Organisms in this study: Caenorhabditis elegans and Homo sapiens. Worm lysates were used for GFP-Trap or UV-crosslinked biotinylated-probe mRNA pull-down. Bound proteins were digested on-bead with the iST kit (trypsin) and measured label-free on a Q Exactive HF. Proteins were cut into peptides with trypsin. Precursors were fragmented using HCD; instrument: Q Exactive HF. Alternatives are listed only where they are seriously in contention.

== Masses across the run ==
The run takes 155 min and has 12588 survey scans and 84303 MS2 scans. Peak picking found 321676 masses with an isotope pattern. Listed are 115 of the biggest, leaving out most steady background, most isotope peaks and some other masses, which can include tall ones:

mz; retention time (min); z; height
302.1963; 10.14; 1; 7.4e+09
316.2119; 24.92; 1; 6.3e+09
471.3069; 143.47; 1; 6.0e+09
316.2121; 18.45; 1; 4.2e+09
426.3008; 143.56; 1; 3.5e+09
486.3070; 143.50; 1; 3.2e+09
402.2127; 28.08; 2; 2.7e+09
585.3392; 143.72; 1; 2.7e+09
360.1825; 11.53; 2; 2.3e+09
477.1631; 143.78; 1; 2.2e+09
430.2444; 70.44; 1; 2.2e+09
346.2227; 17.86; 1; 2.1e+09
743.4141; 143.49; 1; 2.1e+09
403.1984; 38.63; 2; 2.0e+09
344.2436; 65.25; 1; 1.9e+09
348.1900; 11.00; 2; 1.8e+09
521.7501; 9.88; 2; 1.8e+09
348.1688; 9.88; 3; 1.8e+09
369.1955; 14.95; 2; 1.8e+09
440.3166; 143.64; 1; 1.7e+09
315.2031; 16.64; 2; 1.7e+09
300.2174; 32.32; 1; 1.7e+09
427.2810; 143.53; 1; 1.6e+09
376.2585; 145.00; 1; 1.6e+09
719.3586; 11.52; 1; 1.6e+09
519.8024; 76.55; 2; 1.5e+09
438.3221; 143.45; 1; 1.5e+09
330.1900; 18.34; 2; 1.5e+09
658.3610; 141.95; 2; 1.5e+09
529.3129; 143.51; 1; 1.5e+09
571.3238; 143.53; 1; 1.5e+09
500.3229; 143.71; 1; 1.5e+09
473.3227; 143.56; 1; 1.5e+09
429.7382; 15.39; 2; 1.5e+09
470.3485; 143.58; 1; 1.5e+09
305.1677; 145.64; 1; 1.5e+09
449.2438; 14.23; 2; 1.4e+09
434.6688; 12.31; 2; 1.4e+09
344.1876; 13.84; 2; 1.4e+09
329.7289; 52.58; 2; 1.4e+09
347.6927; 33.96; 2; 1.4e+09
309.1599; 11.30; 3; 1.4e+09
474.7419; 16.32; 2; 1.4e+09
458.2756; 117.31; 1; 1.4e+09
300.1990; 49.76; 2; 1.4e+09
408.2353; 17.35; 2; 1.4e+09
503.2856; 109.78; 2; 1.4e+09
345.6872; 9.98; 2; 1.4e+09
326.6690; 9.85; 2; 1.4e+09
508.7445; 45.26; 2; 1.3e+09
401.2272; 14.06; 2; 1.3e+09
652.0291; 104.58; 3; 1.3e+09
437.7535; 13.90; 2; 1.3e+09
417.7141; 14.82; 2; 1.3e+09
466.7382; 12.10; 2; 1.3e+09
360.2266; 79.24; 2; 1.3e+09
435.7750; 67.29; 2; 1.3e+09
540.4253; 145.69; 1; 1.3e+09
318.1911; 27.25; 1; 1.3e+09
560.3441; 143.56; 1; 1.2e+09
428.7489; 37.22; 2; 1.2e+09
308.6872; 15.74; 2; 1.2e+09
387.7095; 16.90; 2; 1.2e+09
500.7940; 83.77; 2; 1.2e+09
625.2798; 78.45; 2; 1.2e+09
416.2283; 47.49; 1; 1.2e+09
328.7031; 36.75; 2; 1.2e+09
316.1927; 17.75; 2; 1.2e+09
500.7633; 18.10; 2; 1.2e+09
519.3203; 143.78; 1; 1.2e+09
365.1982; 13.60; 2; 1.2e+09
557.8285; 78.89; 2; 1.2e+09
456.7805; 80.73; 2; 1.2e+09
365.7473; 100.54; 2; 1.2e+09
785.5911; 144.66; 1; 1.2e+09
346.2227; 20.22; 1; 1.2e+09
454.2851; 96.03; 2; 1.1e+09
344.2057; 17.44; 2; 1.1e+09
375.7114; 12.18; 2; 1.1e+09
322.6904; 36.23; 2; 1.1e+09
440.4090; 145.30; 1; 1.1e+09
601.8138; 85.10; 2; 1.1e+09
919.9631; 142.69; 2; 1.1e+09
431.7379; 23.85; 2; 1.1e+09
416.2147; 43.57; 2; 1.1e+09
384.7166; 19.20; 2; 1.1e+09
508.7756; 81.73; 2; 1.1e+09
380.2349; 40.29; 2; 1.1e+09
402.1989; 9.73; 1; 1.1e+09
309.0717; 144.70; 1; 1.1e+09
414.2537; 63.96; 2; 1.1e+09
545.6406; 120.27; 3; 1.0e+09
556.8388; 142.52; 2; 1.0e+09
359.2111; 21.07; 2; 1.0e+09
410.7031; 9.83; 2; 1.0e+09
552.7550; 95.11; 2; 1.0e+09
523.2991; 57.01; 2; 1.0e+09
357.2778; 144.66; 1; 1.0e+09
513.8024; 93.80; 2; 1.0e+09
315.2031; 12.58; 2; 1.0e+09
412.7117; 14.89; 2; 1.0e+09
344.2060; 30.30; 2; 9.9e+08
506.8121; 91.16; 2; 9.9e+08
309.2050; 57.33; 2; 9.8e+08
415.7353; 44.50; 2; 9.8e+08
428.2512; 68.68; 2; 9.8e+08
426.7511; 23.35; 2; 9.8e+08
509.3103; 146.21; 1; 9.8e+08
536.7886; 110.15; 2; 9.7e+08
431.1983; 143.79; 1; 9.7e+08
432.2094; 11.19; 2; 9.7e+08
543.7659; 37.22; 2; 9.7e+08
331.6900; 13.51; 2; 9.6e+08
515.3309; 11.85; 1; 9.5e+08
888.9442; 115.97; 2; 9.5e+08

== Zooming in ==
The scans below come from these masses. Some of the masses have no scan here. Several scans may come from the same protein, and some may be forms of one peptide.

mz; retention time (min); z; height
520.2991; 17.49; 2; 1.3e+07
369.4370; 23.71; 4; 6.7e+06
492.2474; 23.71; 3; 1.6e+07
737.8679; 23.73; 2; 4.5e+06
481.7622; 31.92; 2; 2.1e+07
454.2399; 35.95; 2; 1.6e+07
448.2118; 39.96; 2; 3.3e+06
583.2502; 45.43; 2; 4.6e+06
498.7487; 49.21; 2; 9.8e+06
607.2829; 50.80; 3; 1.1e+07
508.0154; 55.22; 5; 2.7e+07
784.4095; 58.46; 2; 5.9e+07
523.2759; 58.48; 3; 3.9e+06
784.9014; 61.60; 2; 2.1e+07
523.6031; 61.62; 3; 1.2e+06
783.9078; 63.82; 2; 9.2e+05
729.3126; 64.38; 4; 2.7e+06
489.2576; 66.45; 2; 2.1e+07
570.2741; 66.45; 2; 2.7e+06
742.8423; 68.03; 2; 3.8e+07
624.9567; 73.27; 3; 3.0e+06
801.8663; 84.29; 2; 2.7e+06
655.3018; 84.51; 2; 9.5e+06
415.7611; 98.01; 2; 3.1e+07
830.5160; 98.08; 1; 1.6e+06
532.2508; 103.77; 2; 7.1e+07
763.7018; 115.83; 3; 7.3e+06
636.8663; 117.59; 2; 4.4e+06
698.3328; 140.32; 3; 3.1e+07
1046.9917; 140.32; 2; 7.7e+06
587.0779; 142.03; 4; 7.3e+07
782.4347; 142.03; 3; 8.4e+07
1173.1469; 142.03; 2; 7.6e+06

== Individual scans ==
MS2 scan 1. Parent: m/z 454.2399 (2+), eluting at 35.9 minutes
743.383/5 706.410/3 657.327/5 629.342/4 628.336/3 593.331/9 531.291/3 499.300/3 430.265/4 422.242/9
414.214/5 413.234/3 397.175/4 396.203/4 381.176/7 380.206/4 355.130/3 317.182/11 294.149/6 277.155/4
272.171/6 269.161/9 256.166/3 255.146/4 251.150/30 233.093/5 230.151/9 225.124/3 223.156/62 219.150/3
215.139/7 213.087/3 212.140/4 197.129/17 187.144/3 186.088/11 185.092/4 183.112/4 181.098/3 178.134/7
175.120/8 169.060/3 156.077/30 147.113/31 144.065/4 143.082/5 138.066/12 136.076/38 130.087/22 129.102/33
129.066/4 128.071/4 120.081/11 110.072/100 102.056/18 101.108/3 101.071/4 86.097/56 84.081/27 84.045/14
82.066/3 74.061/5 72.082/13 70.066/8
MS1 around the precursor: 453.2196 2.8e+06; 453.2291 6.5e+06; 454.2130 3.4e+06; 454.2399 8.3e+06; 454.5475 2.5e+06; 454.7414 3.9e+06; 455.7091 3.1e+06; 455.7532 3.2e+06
Rank 1: HIFLSM(diox)K
Match probability: 0.80
Fragment assignments:
110.072,immonium H
223.156,a2
86.097,immonium L/I
129.102,y1-18
147.113,y1
251.150,b2
84.081,immonium K-17
130.087,y1-17
120.081,immonium F
657.327,y5
397.175,y3
380.206,b3-18
101.108,immonium K

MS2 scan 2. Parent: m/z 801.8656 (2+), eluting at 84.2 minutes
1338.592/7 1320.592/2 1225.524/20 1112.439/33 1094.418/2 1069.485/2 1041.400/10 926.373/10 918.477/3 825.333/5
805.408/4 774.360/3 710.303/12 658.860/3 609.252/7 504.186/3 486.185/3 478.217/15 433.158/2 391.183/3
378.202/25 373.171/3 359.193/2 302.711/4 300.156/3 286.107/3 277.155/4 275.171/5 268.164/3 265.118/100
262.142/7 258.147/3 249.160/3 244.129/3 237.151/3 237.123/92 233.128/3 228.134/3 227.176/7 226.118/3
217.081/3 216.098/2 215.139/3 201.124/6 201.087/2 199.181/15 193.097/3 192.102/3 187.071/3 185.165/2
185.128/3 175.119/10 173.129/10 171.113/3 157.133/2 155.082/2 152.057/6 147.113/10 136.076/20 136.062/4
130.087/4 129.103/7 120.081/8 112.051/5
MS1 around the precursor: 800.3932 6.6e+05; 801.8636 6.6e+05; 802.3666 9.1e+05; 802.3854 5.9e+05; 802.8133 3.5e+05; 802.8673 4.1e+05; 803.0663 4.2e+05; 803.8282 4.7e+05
Rank 1: TYIIADTDTMSEDK
Match probability: 0.99
Fragment assignments:
265.118,b2
237.123,a2
1112.439,y10
378.202,b3
136.076,immonium Y
1225.524,y11
478.217,y4
199.181,II-28 internal
710.303,y6
1041.400,y9
926.373,y8
147.113,y1
262.142,y2
129.103,y1-18
1338.592,y12
609.252,y5
227.176,II internal
825.333,y7
130.087,y1-17
277.155,YI internal
217.081,DT internal
373.171,y3-18
300.156,IAD internal
187.071,AD internal
391.183,y3
249.160,YI-28 internal
244.129,y2-18
185.128,IA internal
433.158,DTDT internal
1094.418,y10-18
157.133,IA-28 internal
1320.592,y12-18

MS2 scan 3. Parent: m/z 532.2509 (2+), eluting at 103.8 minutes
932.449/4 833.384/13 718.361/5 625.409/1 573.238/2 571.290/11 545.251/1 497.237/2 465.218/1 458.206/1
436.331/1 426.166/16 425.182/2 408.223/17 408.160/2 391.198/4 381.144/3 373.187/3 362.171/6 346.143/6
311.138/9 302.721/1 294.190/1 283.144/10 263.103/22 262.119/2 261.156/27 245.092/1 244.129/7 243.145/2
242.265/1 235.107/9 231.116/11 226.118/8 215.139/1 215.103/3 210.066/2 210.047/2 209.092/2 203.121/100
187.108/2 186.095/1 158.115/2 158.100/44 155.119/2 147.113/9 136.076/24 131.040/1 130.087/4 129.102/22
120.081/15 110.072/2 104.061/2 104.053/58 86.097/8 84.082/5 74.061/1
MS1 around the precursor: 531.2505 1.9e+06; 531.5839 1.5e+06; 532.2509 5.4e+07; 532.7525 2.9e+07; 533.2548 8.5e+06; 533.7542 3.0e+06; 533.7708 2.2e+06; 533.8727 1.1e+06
Rank 1: MVDFYFNK
Match probability: 0.99
Fragment assignments:
203.121,a2
104.053,immonium M
261.156,y2
136.076,immonium Y
263.103,DF internal
129.102,y1-18
408.223,y3
426.166,DFY internal
120.081,immonium F
833.384,y6
571.290,y4
231.116,b2
283.144,FY-28 internal
311.138,FY internal
235.107,DF-28 internal
147.113,y1
244.129,y2-17
362.171,VDF internal
346.143,b3
84.082,immonium K-17
718.361,y5
130.087,y1-17
391.198,y3-17
932.449,y7
215.103,VD internal
262.119,FN internal
187.108,VD-28 internal
425.182,YFN internal
573.238,DFYF internal
243.145,y2-18
458.206,FYF internal

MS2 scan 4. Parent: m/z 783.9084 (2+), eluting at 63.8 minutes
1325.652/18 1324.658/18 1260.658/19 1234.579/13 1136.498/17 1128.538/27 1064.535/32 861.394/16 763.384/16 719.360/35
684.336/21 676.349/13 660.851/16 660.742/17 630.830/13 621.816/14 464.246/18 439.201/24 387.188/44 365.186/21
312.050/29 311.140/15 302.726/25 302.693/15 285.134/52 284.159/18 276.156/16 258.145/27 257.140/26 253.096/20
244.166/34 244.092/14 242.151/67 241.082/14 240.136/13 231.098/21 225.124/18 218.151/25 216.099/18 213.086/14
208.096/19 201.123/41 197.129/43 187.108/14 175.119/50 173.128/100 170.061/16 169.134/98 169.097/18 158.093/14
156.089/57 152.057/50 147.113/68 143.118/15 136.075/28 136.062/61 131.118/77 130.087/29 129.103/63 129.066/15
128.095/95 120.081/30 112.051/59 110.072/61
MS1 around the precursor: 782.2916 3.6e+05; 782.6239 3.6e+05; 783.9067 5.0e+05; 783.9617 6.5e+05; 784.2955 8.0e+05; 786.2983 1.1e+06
Rank 1: LQPVSQTQGYVM(ox)AK via the M+1 peak
Match probability: 0.99
Fragment assignments:
147.113,y1
242.151,b2
129.103,y1-18
201.123,y2-17
1064.535,y10-64
130.087,y1-17
136.075,immonium Y
1128.538,y10
218.151,y2
365.186,y3
684.336,y6
1260.658,y12-64
1325.652,y12+i
1324.658,y12
225.124,b2-17

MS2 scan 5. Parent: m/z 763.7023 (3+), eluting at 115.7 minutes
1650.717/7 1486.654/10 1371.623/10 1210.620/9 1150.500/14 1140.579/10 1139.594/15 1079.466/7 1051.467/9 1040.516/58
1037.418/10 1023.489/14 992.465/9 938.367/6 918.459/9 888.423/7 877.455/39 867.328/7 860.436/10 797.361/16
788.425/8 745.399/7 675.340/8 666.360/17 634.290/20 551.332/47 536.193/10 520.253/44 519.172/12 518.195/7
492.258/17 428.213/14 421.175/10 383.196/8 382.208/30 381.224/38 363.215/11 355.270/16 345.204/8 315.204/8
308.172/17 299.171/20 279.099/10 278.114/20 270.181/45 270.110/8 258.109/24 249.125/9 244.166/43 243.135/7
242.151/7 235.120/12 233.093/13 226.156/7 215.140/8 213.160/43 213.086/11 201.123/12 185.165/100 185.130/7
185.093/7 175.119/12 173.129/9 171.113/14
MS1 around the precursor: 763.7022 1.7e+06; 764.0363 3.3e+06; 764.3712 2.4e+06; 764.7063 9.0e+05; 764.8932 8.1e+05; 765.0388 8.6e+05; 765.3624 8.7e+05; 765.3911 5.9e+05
Rank 1: VIGIQ(deam)EYDC(cam)AVYNPDGIHPK
Match probability: 0.55
Fragment assignments:
185.165,a2
1040.516,y9
551.332,y5
270.181,b3
520.253,PDGIH internal
244.166,y2
213.160,b2
877.455,y8
381.224,y3
382.208,y7^2
278.114,YN internal
308.172,GIH internal
666.360,y6
1139.594,y10
1023.489,y9-17
171.113,IG internal
1150.500,b10
235.120,HP internal
363.215,y3-18
213.086,PD internal
279.099,YD internal
1210.620,y11
215.140,IQ(deam)-28 internal
270.110,PDG internal
243.135,IQ(deam) internal
226.156,y2-18
185.093,PD-28 internal
745.399,y7-18
1079.466,b9

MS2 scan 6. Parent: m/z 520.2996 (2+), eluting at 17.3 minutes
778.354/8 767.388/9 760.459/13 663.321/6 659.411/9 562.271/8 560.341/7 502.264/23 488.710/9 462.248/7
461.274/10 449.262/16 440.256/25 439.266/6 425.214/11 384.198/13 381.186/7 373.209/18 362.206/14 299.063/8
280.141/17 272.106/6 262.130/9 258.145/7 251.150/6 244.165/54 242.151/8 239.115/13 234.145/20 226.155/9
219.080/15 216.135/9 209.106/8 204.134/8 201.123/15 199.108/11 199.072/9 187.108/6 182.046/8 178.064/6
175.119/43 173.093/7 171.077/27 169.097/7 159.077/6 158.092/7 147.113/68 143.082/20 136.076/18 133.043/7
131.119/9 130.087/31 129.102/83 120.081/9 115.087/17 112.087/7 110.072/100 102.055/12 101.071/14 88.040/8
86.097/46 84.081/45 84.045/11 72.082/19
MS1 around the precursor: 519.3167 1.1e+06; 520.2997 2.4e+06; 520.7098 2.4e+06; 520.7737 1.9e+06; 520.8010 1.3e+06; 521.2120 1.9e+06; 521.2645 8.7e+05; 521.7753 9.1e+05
Rank 1: AAHTVVVGASK
Match probability: 0.99
Fragment assignments:
110.072,immonium H
129.102,y1-18
147.113,y1
84.081,immonium K-17
130.087,y1-17
440.256,y9-18^2
234.145,y2
143.082,b2
72.082,immonium V
280.141,b3
115.087,a2
449.262,y9^2
362.206,y4
760.459,y8
461.274,y5
216.135,y2-18
659.411,y7
262.130,b3-18
381.186,b4
560.341,y6
462.248,b5-18

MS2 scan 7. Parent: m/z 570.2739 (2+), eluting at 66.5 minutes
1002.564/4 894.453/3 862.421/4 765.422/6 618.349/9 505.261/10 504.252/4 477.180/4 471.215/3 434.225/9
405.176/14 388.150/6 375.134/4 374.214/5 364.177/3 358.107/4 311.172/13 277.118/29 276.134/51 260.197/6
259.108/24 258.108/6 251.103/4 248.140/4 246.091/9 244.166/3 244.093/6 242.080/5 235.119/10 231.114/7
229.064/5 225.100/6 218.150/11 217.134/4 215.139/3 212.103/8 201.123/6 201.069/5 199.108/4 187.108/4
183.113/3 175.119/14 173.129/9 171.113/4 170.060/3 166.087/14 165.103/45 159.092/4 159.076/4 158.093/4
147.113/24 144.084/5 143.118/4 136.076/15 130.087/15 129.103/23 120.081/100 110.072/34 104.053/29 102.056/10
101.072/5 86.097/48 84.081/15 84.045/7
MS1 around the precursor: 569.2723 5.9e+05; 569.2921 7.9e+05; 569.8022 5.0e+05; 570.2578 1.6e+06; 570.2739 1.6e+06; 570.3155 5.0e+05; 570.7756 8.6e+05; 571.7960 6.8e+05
Rank 1: MNEFLASEAK
Match probability: 0.99
Fragment assignments:
120.081,immonium F
86.097,immonium L/I
104.053,immonium M
147.113,y1
129.103,y1-18
130.087,y1-17
84.081,immonium K-17
218.150,y2
102.056,immonium E
505.261,y5
618.349,y6
246.091,b2
434.225,y4
84.045,immonium E-18
765.422,y7
201.123,y2-17
229.064,b2-17
375.134,b3
358.107,b3-17
894.453,y8

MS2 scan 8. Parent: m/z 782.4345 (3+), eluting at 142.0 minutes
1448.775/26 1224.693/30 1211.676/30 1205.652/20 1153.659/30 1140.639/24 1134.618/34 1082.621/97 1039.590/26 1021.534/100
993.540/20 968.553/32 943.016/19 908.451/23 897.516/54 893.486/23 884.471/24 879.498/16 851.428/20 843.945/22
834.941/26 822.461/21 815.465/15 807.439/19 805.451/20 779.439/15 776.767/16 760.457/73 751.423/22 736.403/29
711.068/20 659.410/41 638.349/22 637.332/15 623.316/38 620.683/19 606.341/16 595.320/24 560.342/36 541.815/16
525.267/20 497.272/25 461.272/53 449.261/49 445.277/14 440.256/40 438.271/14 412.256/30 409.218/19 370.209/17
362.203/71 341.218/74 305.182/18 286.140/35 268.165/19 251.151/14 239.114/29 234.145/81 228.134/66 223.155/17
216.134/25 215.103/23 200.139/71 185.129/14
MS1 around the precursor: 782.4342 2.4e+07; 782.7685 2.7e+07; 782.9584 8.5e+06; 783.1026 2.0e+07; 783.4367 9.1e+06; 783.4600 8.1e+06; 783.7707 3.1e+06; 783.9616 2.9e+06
Against scan 6, the neutral mass is about 1305.70 Da heavier. The peaks in common include that scan's y2, y4, y5, y6, y7, y8 and y9^2. Shifted by that mass: that scan's b2 to 1448.775 (b15 here).
Rank 1: VDLGTHIDGLIATAAHTVVVGASK
Match probability: 0.99
Fragment assignments:
1021.534,b10
234.145,y2
760.457,y8
362.203,y4
228.134,VGA internal
897.516,y9
461.272,y5
449.261,y9^2
659.410,y7
440.256,y9-18^2
623.316,b6
560.342,y6
286.140,DLG internal
1134.618,b11
968.553,y10
1211.676,y13
239.114,TH internal
736.403,b7
1448.775,b15
1039.590,y11
834.941,b17-18^2
216.134,y2-18
595.320,a6
1140.639,y12
884.471,b18-18^2
893.486,b18^2
908.451,b9
215.103,b2
843.945,b17^2
1205.652,b12
711.068,y22^3
851.428,b8
805.451,y17^2
993.540,a10
943.016,b19^2
409.218,LGTH internal
305.182,y3
223.155,HI-28 internal
879.498,y9-18
606.341,y13^2
251.151,HI internal
185.129,IA internal

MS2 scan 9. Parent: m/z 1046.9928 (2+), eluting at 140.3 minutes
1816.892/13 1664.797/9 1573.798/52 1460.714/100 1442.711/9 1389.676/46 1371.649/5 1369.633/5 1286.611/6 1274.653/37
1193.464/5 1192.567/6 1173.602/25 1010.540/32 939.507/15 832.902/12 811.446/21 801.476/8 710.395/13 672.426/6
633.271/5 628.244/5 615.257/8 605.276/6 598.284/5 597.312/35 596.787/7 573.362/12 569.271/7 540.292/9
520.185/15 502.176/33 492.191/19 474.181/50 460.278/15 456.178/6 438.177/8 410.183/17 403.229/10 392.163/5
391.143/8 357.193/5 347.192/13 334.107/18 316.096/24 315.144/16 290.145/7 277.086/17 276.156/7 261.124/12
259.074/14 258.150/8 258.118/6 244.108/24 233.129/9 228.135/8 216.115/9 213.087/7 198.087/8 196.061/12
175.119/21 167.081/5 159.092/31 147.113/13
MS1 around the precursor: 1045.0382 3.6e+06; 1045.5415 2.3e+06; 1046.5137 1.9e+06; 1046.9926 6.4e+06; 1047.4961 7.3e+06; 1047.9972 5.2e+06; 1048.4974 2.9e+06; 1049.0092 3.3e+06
Rank 1: EM(ox)GWIADTYAQTIGHLDR
Match probability: 0.99
Fragment assignments:
1460.714,y13
1573.798,y14
1389.676,y12
1274.653,y11
597.312,y5
502.176,b4-18
1010.540,y9
159.092,immonium W
1173.602,y10
244.108,GW internal
316.096,b3-18
175.119,y1
811.446,y7
492.191,a4
334.107,b3
277.086,b2
520.185,b4
939.507,y8
259.074,b2-18
1816.892,y16
710.395,y6
403.229,y3
216.115,GW-28 internal
1442.711,y13-18
540.292,y4
615.257,b5-18
391.143,M(ox)GW internal
213.087,b2-64
290.145,y2
569.271,b5-64
605.276,a5
633.271,b5
357.193,GWI internal

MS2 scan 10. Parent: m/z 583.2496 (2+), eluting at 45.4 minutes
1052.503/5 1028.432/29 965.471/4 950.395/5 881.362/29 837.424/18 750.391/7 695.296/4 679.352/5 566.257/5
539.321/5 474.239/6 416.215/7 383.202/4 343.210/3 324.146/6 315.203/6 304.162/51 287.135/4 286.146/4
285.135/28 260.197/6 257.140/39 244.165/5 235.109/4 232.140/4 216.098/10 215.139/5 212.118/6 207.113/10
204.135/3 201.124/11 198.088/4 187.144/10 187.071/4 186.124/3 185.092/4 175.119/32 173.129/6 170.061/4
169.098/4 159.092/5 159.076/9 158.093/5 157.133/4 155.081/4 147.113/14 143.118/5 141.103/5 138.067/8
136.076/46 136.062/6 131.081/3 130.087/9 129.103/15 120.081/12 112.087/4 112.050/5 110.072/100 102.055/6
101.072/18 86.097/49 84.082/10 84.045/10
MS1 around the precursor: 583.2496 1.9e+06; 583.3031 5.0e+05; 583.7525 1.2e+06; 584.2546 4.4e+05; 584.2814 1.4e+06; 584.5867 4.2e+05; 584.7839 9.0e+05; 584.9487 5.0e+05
Rank 1: HFGEEFDER
Match probability: 0.99
Fragment assignments:
110.072,immonium H
304.162,y2
257.140,a2
175.119,y1
1028.432,y8
881.362,y7
285.135,b2
120.081,immonium F
84.045,immonium E-18
159.076,GE-28 internal
102.055,immonium E
324.146,b3-18
158.093,y1-17
566.257,y4
695.296,y5
187.071,GE internal
112.087,immonium R-17
287.135,y2-17

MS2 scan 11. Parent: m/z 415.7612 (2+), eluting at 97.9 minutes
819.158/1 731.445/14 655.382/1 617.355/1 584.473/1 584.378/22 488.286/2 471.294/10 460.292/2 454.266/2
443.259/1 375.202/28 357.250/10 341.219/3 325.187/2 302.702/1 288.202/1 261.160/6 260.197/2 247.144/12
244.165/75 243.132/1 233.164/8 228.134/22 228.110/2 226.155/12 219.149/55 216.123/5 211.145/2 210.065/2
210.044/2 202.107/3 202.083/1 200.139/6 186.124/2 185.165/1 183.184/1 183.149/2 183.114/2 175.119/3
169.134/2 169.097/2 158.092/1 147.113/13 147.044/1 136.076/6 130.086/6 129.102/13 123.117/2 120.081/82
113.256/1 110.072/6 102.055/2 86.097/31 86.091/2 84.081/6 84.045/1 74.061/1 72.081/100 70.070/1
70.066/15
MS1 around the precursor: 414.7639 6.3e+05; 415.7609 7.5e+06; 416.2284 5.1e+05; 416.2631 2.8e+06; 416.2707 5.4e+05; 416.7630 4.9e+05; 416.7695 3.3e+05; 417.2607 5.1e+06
Rank 1: VFINLPK
Match probability: 0.99
Fragment assignments:
72.081,immonium V
120.081,immonium F
244.165,y2
219.149,a2
86.097,immonium L/I
375.202,FIN internal
228.134,IN internal
584.378,y5
70.066,immonium P
731.445,y6
147.113,y1
129.102,y1-18
247.144,b2
226.155,y2-18
471.294,y4
357.250,y3
233.164,FI-28 internal
261.160,FI internal
200.139,IN-28 internal
84.081,immonium K-17
130.086,y1-17
341.219,INL internal
488.286,FINL internal
454.266,y4-17
183.149,LP-28 internal
211.145,LP internal
325.187,NLP internal

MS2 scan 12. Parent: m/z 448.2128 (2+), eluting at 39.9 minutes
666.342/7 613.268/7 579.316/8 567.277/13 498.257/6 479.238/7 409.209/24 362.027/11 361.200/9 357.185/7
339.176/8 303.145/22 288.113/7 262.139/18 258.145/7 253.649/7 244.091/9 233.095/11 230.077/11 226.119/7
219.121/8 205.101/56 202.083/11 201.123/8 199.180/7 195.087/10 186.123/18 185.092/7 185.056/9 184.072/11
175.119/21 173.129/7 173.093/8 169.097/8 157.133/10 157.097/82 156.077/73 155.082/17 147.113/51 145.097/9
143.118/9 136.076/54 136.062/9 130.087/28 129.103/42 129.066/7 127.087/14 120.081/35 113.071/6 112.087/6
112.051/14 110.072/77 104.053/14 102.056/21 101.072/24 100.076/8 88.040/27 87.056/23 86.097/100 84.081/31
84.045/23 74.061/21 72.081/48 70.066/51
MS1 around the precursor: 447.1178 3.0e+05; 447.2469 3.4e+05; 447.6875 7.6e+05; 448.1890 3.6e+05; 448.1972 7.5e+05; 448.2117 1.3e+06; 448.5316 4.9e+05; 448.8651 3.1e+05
Rank 1: NDSGIFDK
Match probability: 0.99
Fragment assignments:
86.097,immonium L/I
147.113,y1
129.103,y1-18
120.081,immonium F
84.081,immonium K-17
130.087,y1-17
88.040,immonium D
409.209,y3
87.056,a1
262.139,y2
202.083,a2
230.077,b2
579.316,y5
666.342,y6
258.145,SGI internal

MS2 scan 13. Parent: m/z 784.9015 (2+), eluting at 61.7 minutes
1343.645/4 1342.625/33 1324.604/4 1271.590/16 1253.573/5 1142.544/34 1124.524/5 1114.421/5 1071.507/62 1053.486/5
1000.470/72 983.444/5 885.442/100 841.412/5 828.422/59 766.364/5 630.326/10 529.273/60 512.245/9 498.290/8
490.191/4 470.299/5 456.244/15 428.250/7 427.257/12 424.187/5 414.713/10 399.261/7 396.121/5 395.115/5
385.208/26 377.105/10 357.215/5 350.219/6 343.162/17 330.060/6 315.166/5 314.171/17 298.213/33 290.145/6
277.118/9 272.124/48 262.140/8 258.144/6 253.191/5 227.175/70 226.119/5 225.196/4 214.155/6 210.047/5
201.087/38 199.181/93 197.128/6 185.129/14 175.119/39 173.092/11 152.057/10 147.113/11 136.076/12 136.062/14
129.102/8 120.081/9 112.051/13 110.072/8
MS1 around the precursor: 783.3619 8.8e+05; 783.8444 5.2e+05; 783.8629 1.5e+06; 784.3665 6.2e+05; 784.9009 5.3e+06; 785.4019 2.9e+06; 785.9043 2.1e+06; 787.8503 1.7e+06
Rank 1: IIAEAAN(deam)GPTTPAADR
Match probability: 0.99
Fragment assignments:
885.442,y9
199.181,a2
1000.470,y10
227.175,b2
1071.507,y11
529.273,y5
828.422,y8
272.124,AEA internal
175.119,y1
201.087,AE internal
1142.544,y12
1342.625,y14
298.213,b3
385.208,IAEA internal
314.171,IAE internal
343.162,AEAA internal
1271.590,y13
185.129,IA internal
427.257,b4
173.092,AE-28 internal
630.326,y6
414.713,y8^2
512.245,y5-17
498.290,b5
399.261,a4
290.145,y2
983.444,y10-17
470.299,a5
1253.573,y13-18
1124.524,y12-18
1324.604,y14-18

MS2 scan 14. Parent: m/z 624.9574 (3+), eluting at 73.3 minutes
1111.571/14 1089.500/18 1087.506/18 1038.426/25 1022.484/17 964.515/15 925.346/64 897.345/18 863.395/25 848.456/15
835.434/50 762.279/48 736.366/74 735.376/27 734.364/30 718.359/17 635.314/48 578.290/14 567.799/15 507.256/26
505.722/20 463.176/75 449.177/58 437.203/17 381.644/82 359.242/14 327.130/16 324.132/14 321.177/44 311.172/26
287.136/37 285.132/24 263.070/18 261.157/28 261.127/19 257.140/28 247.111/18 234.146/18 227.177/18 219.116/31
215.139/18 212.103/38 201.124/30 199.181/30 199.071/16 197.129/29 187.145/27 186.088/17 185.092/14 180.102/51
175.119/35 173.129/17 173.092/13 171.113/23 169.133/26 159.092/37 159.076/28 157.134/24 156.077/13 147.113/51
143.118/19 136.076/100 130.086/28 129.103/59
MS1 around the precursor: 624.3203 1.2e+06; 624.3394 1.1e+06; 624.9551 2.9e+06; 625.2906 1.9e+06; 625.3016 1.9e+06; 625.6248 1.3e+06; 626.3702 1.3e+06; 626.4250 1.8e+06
Rank 1: GDHEHADYIVTGAWSSK
Match probability: 0.99
Fragment assignments:
136.076,immonium Y
381.644,b7^2
463.176,b8^2
736.366,y7
925.346,b8
129.103,y1-18
147.113,y1
835.434,y8
762.279,b7
635.314,y6
321.177,y3
159.092,immonium W
201.124,VT internal
159.076,TG internal
130.086,y1-17
507.256,y4
1038.426,b9
234.146,y2
897.345,a8
173.129,VT-28 internal
718.359,y7-18
578.290,y5
324.132,b6^2
1111.571,y10

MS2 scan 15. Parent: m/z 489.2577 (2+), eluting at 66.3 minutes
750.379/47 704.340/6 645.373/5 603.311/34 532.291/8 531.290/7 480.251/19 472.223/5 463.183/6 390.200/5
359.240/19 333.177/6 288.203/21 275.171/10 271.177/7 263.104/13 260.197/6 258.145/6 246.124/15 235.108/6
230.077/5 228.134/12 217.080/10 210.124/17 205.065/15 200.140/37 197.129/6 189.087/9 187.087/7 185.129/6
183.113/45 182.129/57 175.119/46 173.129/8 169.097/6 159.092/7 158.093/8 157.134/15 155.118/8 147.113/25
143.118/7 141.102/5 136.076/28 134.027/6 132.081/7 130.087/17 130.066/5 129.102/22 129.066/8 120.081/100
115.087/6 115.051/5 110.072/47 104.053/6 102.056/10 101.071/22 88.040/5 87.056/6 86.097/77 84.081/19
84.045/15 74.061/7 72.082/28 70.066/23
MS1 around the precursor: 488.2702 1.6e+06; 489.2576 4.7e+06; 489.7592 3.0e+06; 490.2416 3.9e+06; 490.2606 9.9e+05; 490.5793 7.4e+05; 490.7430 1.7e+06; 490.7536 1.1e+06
Rank 1: QVFDEAIR
Match probability: 0.99
Fragment assignments:
120.081,immonium F
86.097,immonium L/I
750.379,y6
175.119,y1
200.140,a2
603.311,y5
72.082,immonium V
101.071,a1
288.203,y2
480.251,p-18^2
359.240,y3
210.124,b2-18
84.045,immonium E-18
157.134,AI-28 internal
263.104,FD internal
228.134,b2
102.056,immonium E
158.093,y1-17
271.177,y2-17
185.129,AI internal
235.108,FD-28 internal
463.183,FDEA internal
88.040,immonium D
472.223,b4-18

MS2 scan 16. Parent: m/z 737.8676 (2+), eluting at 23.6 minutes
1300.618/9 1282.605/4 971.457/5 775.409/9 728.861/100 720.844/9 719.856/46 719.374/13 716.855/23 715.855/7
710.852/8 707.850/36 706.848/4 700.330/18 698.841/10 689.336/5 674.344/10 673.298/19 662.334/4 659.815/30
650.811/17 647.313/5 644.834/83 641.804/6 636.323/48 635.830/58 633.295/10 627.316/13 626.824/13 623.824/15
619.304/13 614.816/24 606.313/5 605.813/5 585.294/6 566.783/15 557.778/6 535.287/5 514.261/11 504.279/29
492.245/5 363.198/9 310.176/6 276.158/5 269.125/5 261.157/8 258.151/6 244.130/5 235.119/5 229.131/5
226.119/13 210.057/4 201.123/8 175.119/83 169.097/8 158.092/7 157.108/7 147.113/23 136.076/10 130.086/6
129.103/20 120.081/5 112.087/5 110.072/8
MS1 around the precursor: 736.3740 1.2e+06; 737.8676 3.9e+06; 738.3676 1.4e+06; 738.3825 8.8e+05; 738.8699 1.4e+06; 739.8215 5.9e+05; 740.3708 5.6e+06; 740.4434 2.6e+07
Rank 1: ADLREDRDTVER
Match probability: 0.99
Fragment assignments:
728.861,p-18^2
175.119,y1
644.834,y10^2
635.830,y10-18^2
636.323,y10-17^2
504.279,y4
700.330,b6
650.811,b11^2
619.304,y5
514.261,DLRE internal
775.409,y6
1300.618,b11
201.123,TV internal
157.108,y1-18
158.092,y1-17
585.294,b5
641.804,b11-18^2
112.087,immonium R-17
971.457,b8
1282.605,b11-18

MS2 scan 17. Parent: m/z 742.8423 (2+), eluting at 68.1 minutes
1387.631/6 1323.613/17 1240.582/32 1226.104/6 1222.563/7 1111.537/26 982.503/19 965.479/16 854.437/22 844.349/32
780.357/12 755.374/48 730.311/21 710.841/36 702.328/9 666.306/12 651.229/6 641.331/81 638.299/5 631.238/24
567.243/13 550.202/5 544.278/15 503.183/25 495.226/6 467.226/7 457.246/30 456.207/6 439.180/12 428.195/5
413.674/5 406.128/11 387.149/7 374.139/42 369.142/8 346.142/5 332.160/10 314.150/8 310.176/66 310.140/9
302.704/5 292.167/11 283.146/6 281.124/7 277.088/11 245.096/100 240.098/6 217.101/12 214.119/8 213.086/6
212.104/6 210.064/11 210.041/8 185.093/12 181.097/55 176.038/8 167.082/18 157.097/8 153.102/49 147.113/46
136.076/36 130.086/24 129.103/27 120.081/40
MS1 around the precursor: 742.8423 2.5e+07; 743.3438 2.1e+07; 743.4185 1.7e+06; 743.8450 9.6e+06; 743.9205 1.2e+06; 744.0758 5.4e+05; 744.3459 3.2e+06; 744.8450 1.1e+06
Rank 1: PM(ox)EEQVNPSFYK
Match probability: 0.90
Lower-ranked matches: P(ox)MEEQVNPSFYK, probability 0.10
Positional isomers that this scan does not fully resolve.
Fragment assignments (first sequence):
245.096,b2
641.331,y5
310.176,y2
181.097,b2-64
755.374,y6
147.113,y1
374.139,b3
120.081,immonium F
710.841,p-64^2
136.076,immonium Y
844.349,b7
1240.582,y10
457.246,y3
129.103,y1-18
1111.537,y9
503.183,b4
631.238,b5
130.086,y1-17
854.437,y7
730.311,b6
982.503,y8
167.082,PS-18 internal
965.479,y8-17
544.278,y4
567.243,b5-64
185.093,PS internal
439.180,b4-64
217.101,a2
666.306,b6-64
780.357,b7-64
406.128,M(ox)EE internal
277.088,M(ox)E internal
292.167,y2-18
332.160,PSF internal
310.140,b3-64
314.150,PSF-18 internal
157.097,PS-28 internal
214.119,VN internal
369.142,EEQ-18 internal
1222.563,y10-18
387.149,EEQ internal
212.104,NP internal
495.226,PSFY internal
1387.631,y11
346.142,a3

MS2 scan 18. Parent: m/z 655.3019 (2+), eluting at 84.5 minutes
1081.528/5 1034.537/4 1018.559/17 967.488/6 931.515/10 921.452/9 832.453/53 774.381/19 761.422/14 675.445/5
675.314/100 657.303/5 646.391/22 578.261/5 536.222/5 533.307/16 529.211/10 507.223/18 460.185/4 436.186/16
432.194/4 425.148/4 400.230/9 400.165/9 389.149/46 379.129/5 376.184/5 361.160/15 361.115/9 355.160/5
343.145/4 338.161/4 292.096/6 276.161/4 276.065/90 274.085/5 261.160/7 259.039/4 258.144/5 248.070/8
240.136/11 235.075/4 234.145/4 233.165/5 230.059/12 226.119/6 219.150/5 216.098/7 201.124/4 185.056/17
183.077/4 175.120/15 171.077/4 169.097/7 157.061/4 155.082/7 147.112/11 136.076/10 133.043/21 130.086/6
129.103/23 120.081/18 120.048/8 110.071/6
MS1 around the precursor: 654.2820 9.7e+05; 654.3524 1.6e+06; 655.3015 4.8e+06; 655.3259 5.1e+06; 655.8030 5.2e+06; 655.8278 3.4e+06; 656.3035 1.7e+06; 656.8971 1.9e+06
Rank 1: C(cam)DIFVPAAC(cam)EK
Match probability: 0.99
Fragment assignments:
675.314,y6
276.065,b2
389.149,b3
129.103,y1-18
133.043,a1
774.381,y7
507.223,y4
120.081,immonium F
436.186,y3
147.112,y1
240.136,PAA internal
529.211,PAAC(cam)E internal
361.115,AC(cam)E internal
400.165,PAAC(cam) internal
921.452,y8
248.070,a2
169.097,PA internal
261.160,IF internal
130.086,y1-17
233.165,IF-28 internal
578.261,y5
376.184,DIF internal
536.222,b4
258.144,y2-18
657.303,y6-18
338.161,y6^2
1034.537,y9

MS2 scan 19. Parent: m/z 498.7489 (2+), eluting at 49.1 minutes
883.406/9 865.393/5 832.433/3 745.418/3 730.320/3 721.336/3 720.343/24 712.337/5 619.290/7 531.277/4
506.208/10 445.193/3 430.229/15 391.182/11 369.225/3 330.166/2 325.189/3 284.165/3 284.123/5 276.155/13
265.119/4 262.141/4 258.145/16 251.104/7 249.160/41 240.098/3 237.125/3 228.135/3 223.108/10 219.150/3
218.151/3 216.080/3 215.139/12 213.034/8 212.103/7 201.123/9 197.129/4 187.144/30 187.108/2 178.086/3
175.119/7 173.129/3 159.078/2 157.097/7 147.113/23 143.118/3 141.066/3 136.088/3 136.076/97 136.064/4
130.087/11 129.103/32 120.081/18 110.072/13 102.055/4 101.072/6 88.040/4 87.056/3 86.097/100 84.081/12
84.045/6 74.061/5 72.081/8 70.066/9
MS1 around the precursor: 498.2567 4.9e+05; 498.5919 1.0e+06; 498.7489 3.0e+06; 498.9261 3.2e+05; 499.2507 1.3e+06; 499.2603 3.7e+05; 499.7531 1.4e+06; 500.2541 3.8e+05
Rank 1: IYTLDDEK
Match probability: 0.99
Fragment assignments:
86.097,immonium L/I
136.076,immonium Y
249.160,a2
129.103,y1-18
187.144,TL-28 internal
720.343,y6
147.113,y1
258.145,y2-18
276.155,y2
215.139,TL internal
84.081,immonium K-17
130.087,y1-17
391.182,y3
506.208,y4
883.406,y7
619.290,y5
84.045,immonium E-18
865.393,y7-18
74.061,immonium T
102.055,immonium E
88.040,immonium D
265.119,YT internal
197.129,TL-18 internal
721.336,b6
237.125,YT-28 internal
445.193,TLDD internal
330.166,TLD internal

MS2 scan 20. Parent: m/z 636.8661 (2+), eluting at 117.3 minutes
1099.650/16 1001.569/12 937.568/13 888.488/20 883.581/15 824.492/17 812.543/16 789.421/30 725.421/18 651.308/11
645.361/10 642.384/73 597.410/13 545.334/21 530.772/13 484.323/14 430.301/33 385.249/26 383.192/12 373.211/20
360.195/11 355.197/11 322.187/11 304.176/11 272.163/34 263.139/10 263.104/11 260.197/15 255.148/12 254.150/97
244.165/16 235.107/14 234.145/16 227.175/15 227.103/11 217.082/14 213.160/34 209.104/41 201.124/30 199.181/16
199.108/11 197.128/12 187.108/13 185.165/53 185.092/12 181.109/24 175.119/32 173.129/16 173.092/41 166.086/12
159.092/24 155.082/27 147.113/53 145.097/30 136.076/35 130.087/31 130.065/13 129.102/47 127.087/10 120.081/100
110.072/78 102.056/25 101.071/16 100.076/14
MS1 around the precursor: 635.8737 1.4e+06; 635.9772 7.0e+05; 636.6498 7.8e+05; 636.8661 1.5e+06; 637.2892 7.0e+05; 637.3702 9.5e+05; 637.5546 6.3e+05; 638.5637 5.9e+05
Rank 1: ATVLVM(ox)PN(deam)GLLK
Match probability: 0.98
Fragment assignments:
254.150,b3-18
642.384,y6
147.113,y1
129.102,y1-18
173.092,b2
272.163,b3
430.301,y4
130.087,y1-17
145.097,a2
789.421,y7
155.082,b2-18
385.249,b4
545.334,y5
888.488,y8
725.421,y7-64
824.492,y8-64
244.165,a3
260.197,y2
937.568,y9-64
1001.569,y9
383.192,PN(deam)GL internal
360.195,LVM(ox) internal

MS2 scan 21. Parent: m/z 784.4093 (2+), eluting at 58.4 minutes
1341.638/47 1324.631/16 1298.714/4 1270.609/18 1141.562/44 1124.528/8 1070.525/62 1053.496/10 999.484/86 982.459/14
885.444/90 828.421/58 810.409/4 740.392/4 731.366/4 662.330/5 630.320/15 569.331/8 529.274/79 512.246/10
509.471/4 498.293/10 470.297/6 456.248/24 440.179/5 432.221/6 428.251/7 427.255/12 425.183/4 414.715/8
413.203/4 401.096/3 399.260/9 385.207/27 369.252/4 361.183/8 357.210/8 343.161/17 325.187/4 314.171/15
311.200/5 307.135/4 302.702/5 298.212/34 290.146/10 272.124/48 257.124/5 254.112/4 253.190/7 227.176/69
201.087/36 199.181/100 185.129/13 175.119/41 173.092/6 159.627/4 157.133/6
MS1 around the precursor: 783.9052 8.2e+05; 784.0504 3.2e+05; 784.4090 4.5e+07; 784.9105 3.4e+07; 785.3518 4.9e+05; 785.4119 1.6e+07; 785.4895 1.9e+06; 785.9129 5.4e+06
Against scan 13, the neutral mass is about 0.98 Da lighter. The peaks in common include scan 13's b5, y1, y2, y5, y6, y8, y8^2 and y9. Shifted by that mass: that scan's y10 to 999.484, y11 to 1070.525, y12 to 1141.562, y13 to 1270.609, y14 to 1341.638.
Rank 1: IIAEAANGPTTPAADR
Match probability: 0.99
Fragment assignments:
199.181,a2
885.444,y9
999.484,y10
529.274,y5
227.176,b2
1070.525,y11
828.421,y8
272.124,AEA internal
1341.638,y14
1141.562,y12
175.119,y1
201.087,AE internal
298.212,b3
385.207,IAEA internal
1270.609,y13
343.161,AEAA internal
314.171,IAE internal
630.320,y6
982.459,y10-17
185.129,IA internal
427.255,b4
1053.496,y11-17
290.146,y2
498.293,b5
512.246,y5-17
399.260,a4
569.331,b6
361.183,y3
1124.528,y12-17
414.715,y8^2
470.297,a5
173.092,AE-28 internal
432.221,y4
157.133,IA-28 internal
257.124,AAN internal
740.392,b8
254.112,AEA-18 internal
731.366,y7
810.409,y8-18

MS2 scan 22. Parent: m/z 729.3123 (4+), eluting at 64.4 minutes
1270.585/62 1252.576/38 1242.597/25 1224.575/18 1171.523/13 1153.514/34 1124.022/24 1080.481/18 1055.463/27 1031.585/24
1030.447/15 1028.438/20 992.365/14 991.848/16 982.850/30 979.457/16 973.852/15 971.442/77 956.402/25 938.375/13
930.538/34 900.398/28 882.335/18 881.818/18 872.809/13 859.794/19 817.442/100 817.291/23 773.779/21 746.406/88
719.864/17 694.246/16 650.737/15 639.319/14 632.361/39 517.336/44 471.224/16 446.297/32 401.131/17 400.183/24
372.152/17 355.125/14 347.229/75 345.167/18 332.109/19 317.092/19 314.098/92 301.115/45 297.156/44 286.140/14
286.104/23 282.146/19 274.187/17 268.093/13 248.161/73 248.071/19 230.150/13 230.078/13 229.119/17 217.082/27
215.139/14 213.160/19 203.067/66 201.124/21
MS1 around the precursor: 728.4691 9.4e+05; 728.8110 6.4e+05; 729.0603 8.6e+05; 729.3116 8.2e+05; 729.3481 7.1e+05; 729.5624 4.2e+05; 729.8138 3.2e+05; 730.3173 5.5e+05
Rank 1: DSESSC(cam)SSDGSHTHEDYTLANDAVVTK via the M+2 peak
Match probability: 0.99
Fragment assignments:
817.442,y8
314.098,b3-18
746.406,y7
347.229,y3
248.161,y2
203.067,b2
301.115,AND internal
517.336,y5
632.361,y6
930.538,y9
446.297,y4
982.850,b18-18^2
217.082,SE internal
400.183,NDAV internal
1031.585,y10
1124.022,y21^2
201.124,VT internal
248.071,SC(cam) internal
332.109,b3
859.794,b16^2
372.152,ANDA internal
401.131,b4-18
719.864,y13^2
979.457,y18^2
991.848,b18^2
286.140,DAV internal
215.139,y4-17^2
230.150,y2-18
230.078,ND internal

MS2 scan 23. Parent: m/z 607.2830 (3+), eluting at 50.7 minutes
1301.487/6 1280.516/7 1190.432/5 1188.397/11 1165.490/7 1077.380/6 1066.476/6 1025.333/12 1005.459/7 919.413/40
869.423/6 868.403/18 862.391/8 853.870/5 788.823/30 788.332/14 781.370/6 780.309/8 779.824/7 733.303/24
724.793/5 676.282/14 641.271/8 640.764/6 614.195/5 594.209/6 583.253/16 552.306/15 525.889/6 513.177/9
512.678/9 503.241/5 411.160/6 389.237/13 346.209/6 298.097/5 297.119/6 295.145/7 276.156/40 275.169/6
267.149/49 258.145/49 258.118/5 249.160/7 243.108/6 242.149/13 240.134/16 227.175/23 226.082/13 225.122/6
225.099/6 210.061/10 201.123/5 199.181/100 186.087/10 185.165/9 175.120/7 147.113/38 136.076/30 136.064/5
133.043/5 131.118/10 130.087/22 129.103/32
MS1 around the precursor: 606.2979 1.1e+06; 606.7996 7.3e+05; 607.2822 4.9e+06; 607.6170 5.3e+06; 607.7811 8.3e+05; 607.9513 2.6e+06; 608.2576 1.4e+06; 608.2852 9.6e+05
Rank 1: ILQNADC(cam)HSNDYIEK
Match probability: 0.99
Fragment assignments:
199.181,a2
258.145,y2-18
276.156,y2
147.113,y1
129.103,y1-18
136.076,immonium Y
788.823,y13-17^2
733.303,y12^2
227.175,b2
130.087,y1-17
868.403,y7
583.253,y9^2
552.306,y4
788.332,y13-18^2
676.282,y11^2
242.149,LQ internal
389.237,y3
186.087,NA internal
641.271,y10^2+i
1165.490,y9
1005.459,y8
1280.516,y10
781.370,y6
243.108,QN internal
225.099,HS internal
640.764,y10^2
133.043,immonium C(cam)
724.793,y12-17^2
503.241,y8^2
298.097,C(cam)H internal
853.870,y14^2
Further peaks fit a co-eluting peptide: FFGGGDDTAAGAK, charge 2, m/z 607.28; its peaks: y3 275.169, b2 295.145, y4 346.209, y10 862.391, y11 919.413, y12 1066.476

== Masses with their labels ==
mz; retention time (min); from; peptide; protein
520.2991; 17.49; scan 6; AAHTVVVGASK; Peptidase M24 domain-containing protein (Q9N5B3)
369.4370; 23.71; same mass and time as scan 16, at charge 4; ADLREDRDTVER; ced-10
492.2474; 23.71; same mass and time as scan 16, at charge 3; ADLREDRDTVER; ced-10
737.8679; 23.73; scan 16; ADLREDRDTVER; ced-10
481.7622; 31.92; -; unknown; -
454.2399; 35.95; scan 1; HIFLSM(diox)K (uncertain); rpl-29, if the peptide is right
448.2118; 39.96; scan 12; NDSGIFDK; eif-3.C
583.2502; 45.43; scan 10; HFGEEFDER; algn-14
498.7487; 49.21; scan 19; IYTLDDEK; eif-3.C
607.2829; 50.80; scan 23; ILQNADC(cam)HSNDYIEK; eif-3.C
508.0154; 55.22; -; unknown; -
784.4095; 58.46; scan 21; IIAEAANGPTTPAADR; gdh-1
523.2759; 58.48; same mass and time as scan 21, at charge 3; IIAEAANGPTTPAADR; gdh-1
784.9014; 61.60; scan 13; IIAEAAN(deam)GPTTPAADR; gdh-1
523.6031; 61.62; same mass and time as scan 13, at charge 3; IIAEAAN(deam)GPTTPAADR; gdh-1
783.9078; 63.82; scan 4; LQPVSQTQGYVM(ox)AK via the M+1 peak; ced-10
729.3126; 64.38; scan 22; DSESSC(cam)SSDGSHTHEDYTLANDAVVTK via the M+2 peak; Peptidase M24 domain-containing protein (Q9N5B3)
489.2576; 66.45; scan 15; QVFDEAIR; ced-10 (or a close relative)
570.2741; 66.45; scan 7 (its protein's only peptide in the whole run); MNEFLASEAK; top-3b (rests on one peptide)
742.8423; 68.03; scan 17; PM(ox)EEQVNPSFYK (site uncertain); gdh-1
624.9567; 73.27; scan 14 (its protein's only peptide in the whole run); GDHEHADYIVTGAWSSK; F26H9.5 (rests on one peptide)
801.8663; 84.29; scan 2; TYIIADTDTMSEDK; algn-14
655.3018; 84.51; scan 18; C(cam)DIFVPAAC(cam)EK; gdh-1
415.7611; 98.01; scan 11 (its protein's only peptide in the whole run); VFINLPK; txl-1 (rests on one peptide)
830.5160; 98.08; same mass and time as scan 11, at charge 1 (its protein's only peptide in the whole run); VFINLPK; txl-1 (rests on one peptide)
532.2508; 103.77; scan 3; MVDFYFNK; gdh-1
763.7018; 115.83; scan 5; VIGIQ(deam)EYDC(cam)AVYNPDGIHPK (uncertain); gdh-1, if the peptide is right
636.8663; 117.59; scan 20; ATVLVM(ox)PN(deam)GLLK; Peptidase M24 domain-containing protein (Q9N5B3)
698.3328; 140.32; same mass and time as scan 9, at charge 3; EM(ox)GWIADTYAQTIGHLDR; gdh-1
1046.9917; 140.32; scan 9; EM(ox)GWIADTYAQTIGHLDR; gdh-1
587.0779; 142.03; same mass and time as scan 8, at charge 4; VDLGTHIDGLIATAAHTVVVGASK; Peptidase M24 domain-containing protein (Q9N5B3)
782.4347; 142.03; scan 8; VDLGTHIDGLIATAAHTVVVGASK; Peptidase M24 domain-containing protein (Q9N5B3)
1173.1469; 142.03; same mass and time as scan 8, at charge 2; VDLGTHIDGLIATAAHTVVVGASK; Peptidase M24 domain-containing protein (Q9N5B3)

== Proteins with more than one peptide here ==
- Scans 2 and 10: 2 peptides of UDP-N-acetylglucosamine transferase subunit ALG14 (algn-14, U4PE03). These scans cover residues 64-86 of its 244 residues.
- Scans 3, 9, 13, 17, 18 and 21: 5 peptides of Glutamate dehydrogenase (gdh-1, Q23621). These scans cover residues 34-53, 210-227, 356-366 and 380-395 of its 536 residues. Scan 5 may belong here too.
- Scans 4, 15 and 16: 3 peptides of Ras-related protein ced-10 (ced-10, Q03206). These scans cover residues 117-128, 134-147 and 167-174 of its 191 residues. 1 of the peptides could also come from a close relative.
- Scans 6, 8, 20 and 22: 4 peptides of Peptidase M24 domain-containing protein (CELE_W08E12.7, Q9N5B3). These scans cover residues 5-31, 119-142 and 332-343 of its 391 residues.
- Scans 12, 19 and 23: 3 peptides of Eukaryotic translation initiation factor 3 subunit C (eif-3.C, O02328). These scans cover residues 433-447, 469-476 and 513-520 of its 898 residues.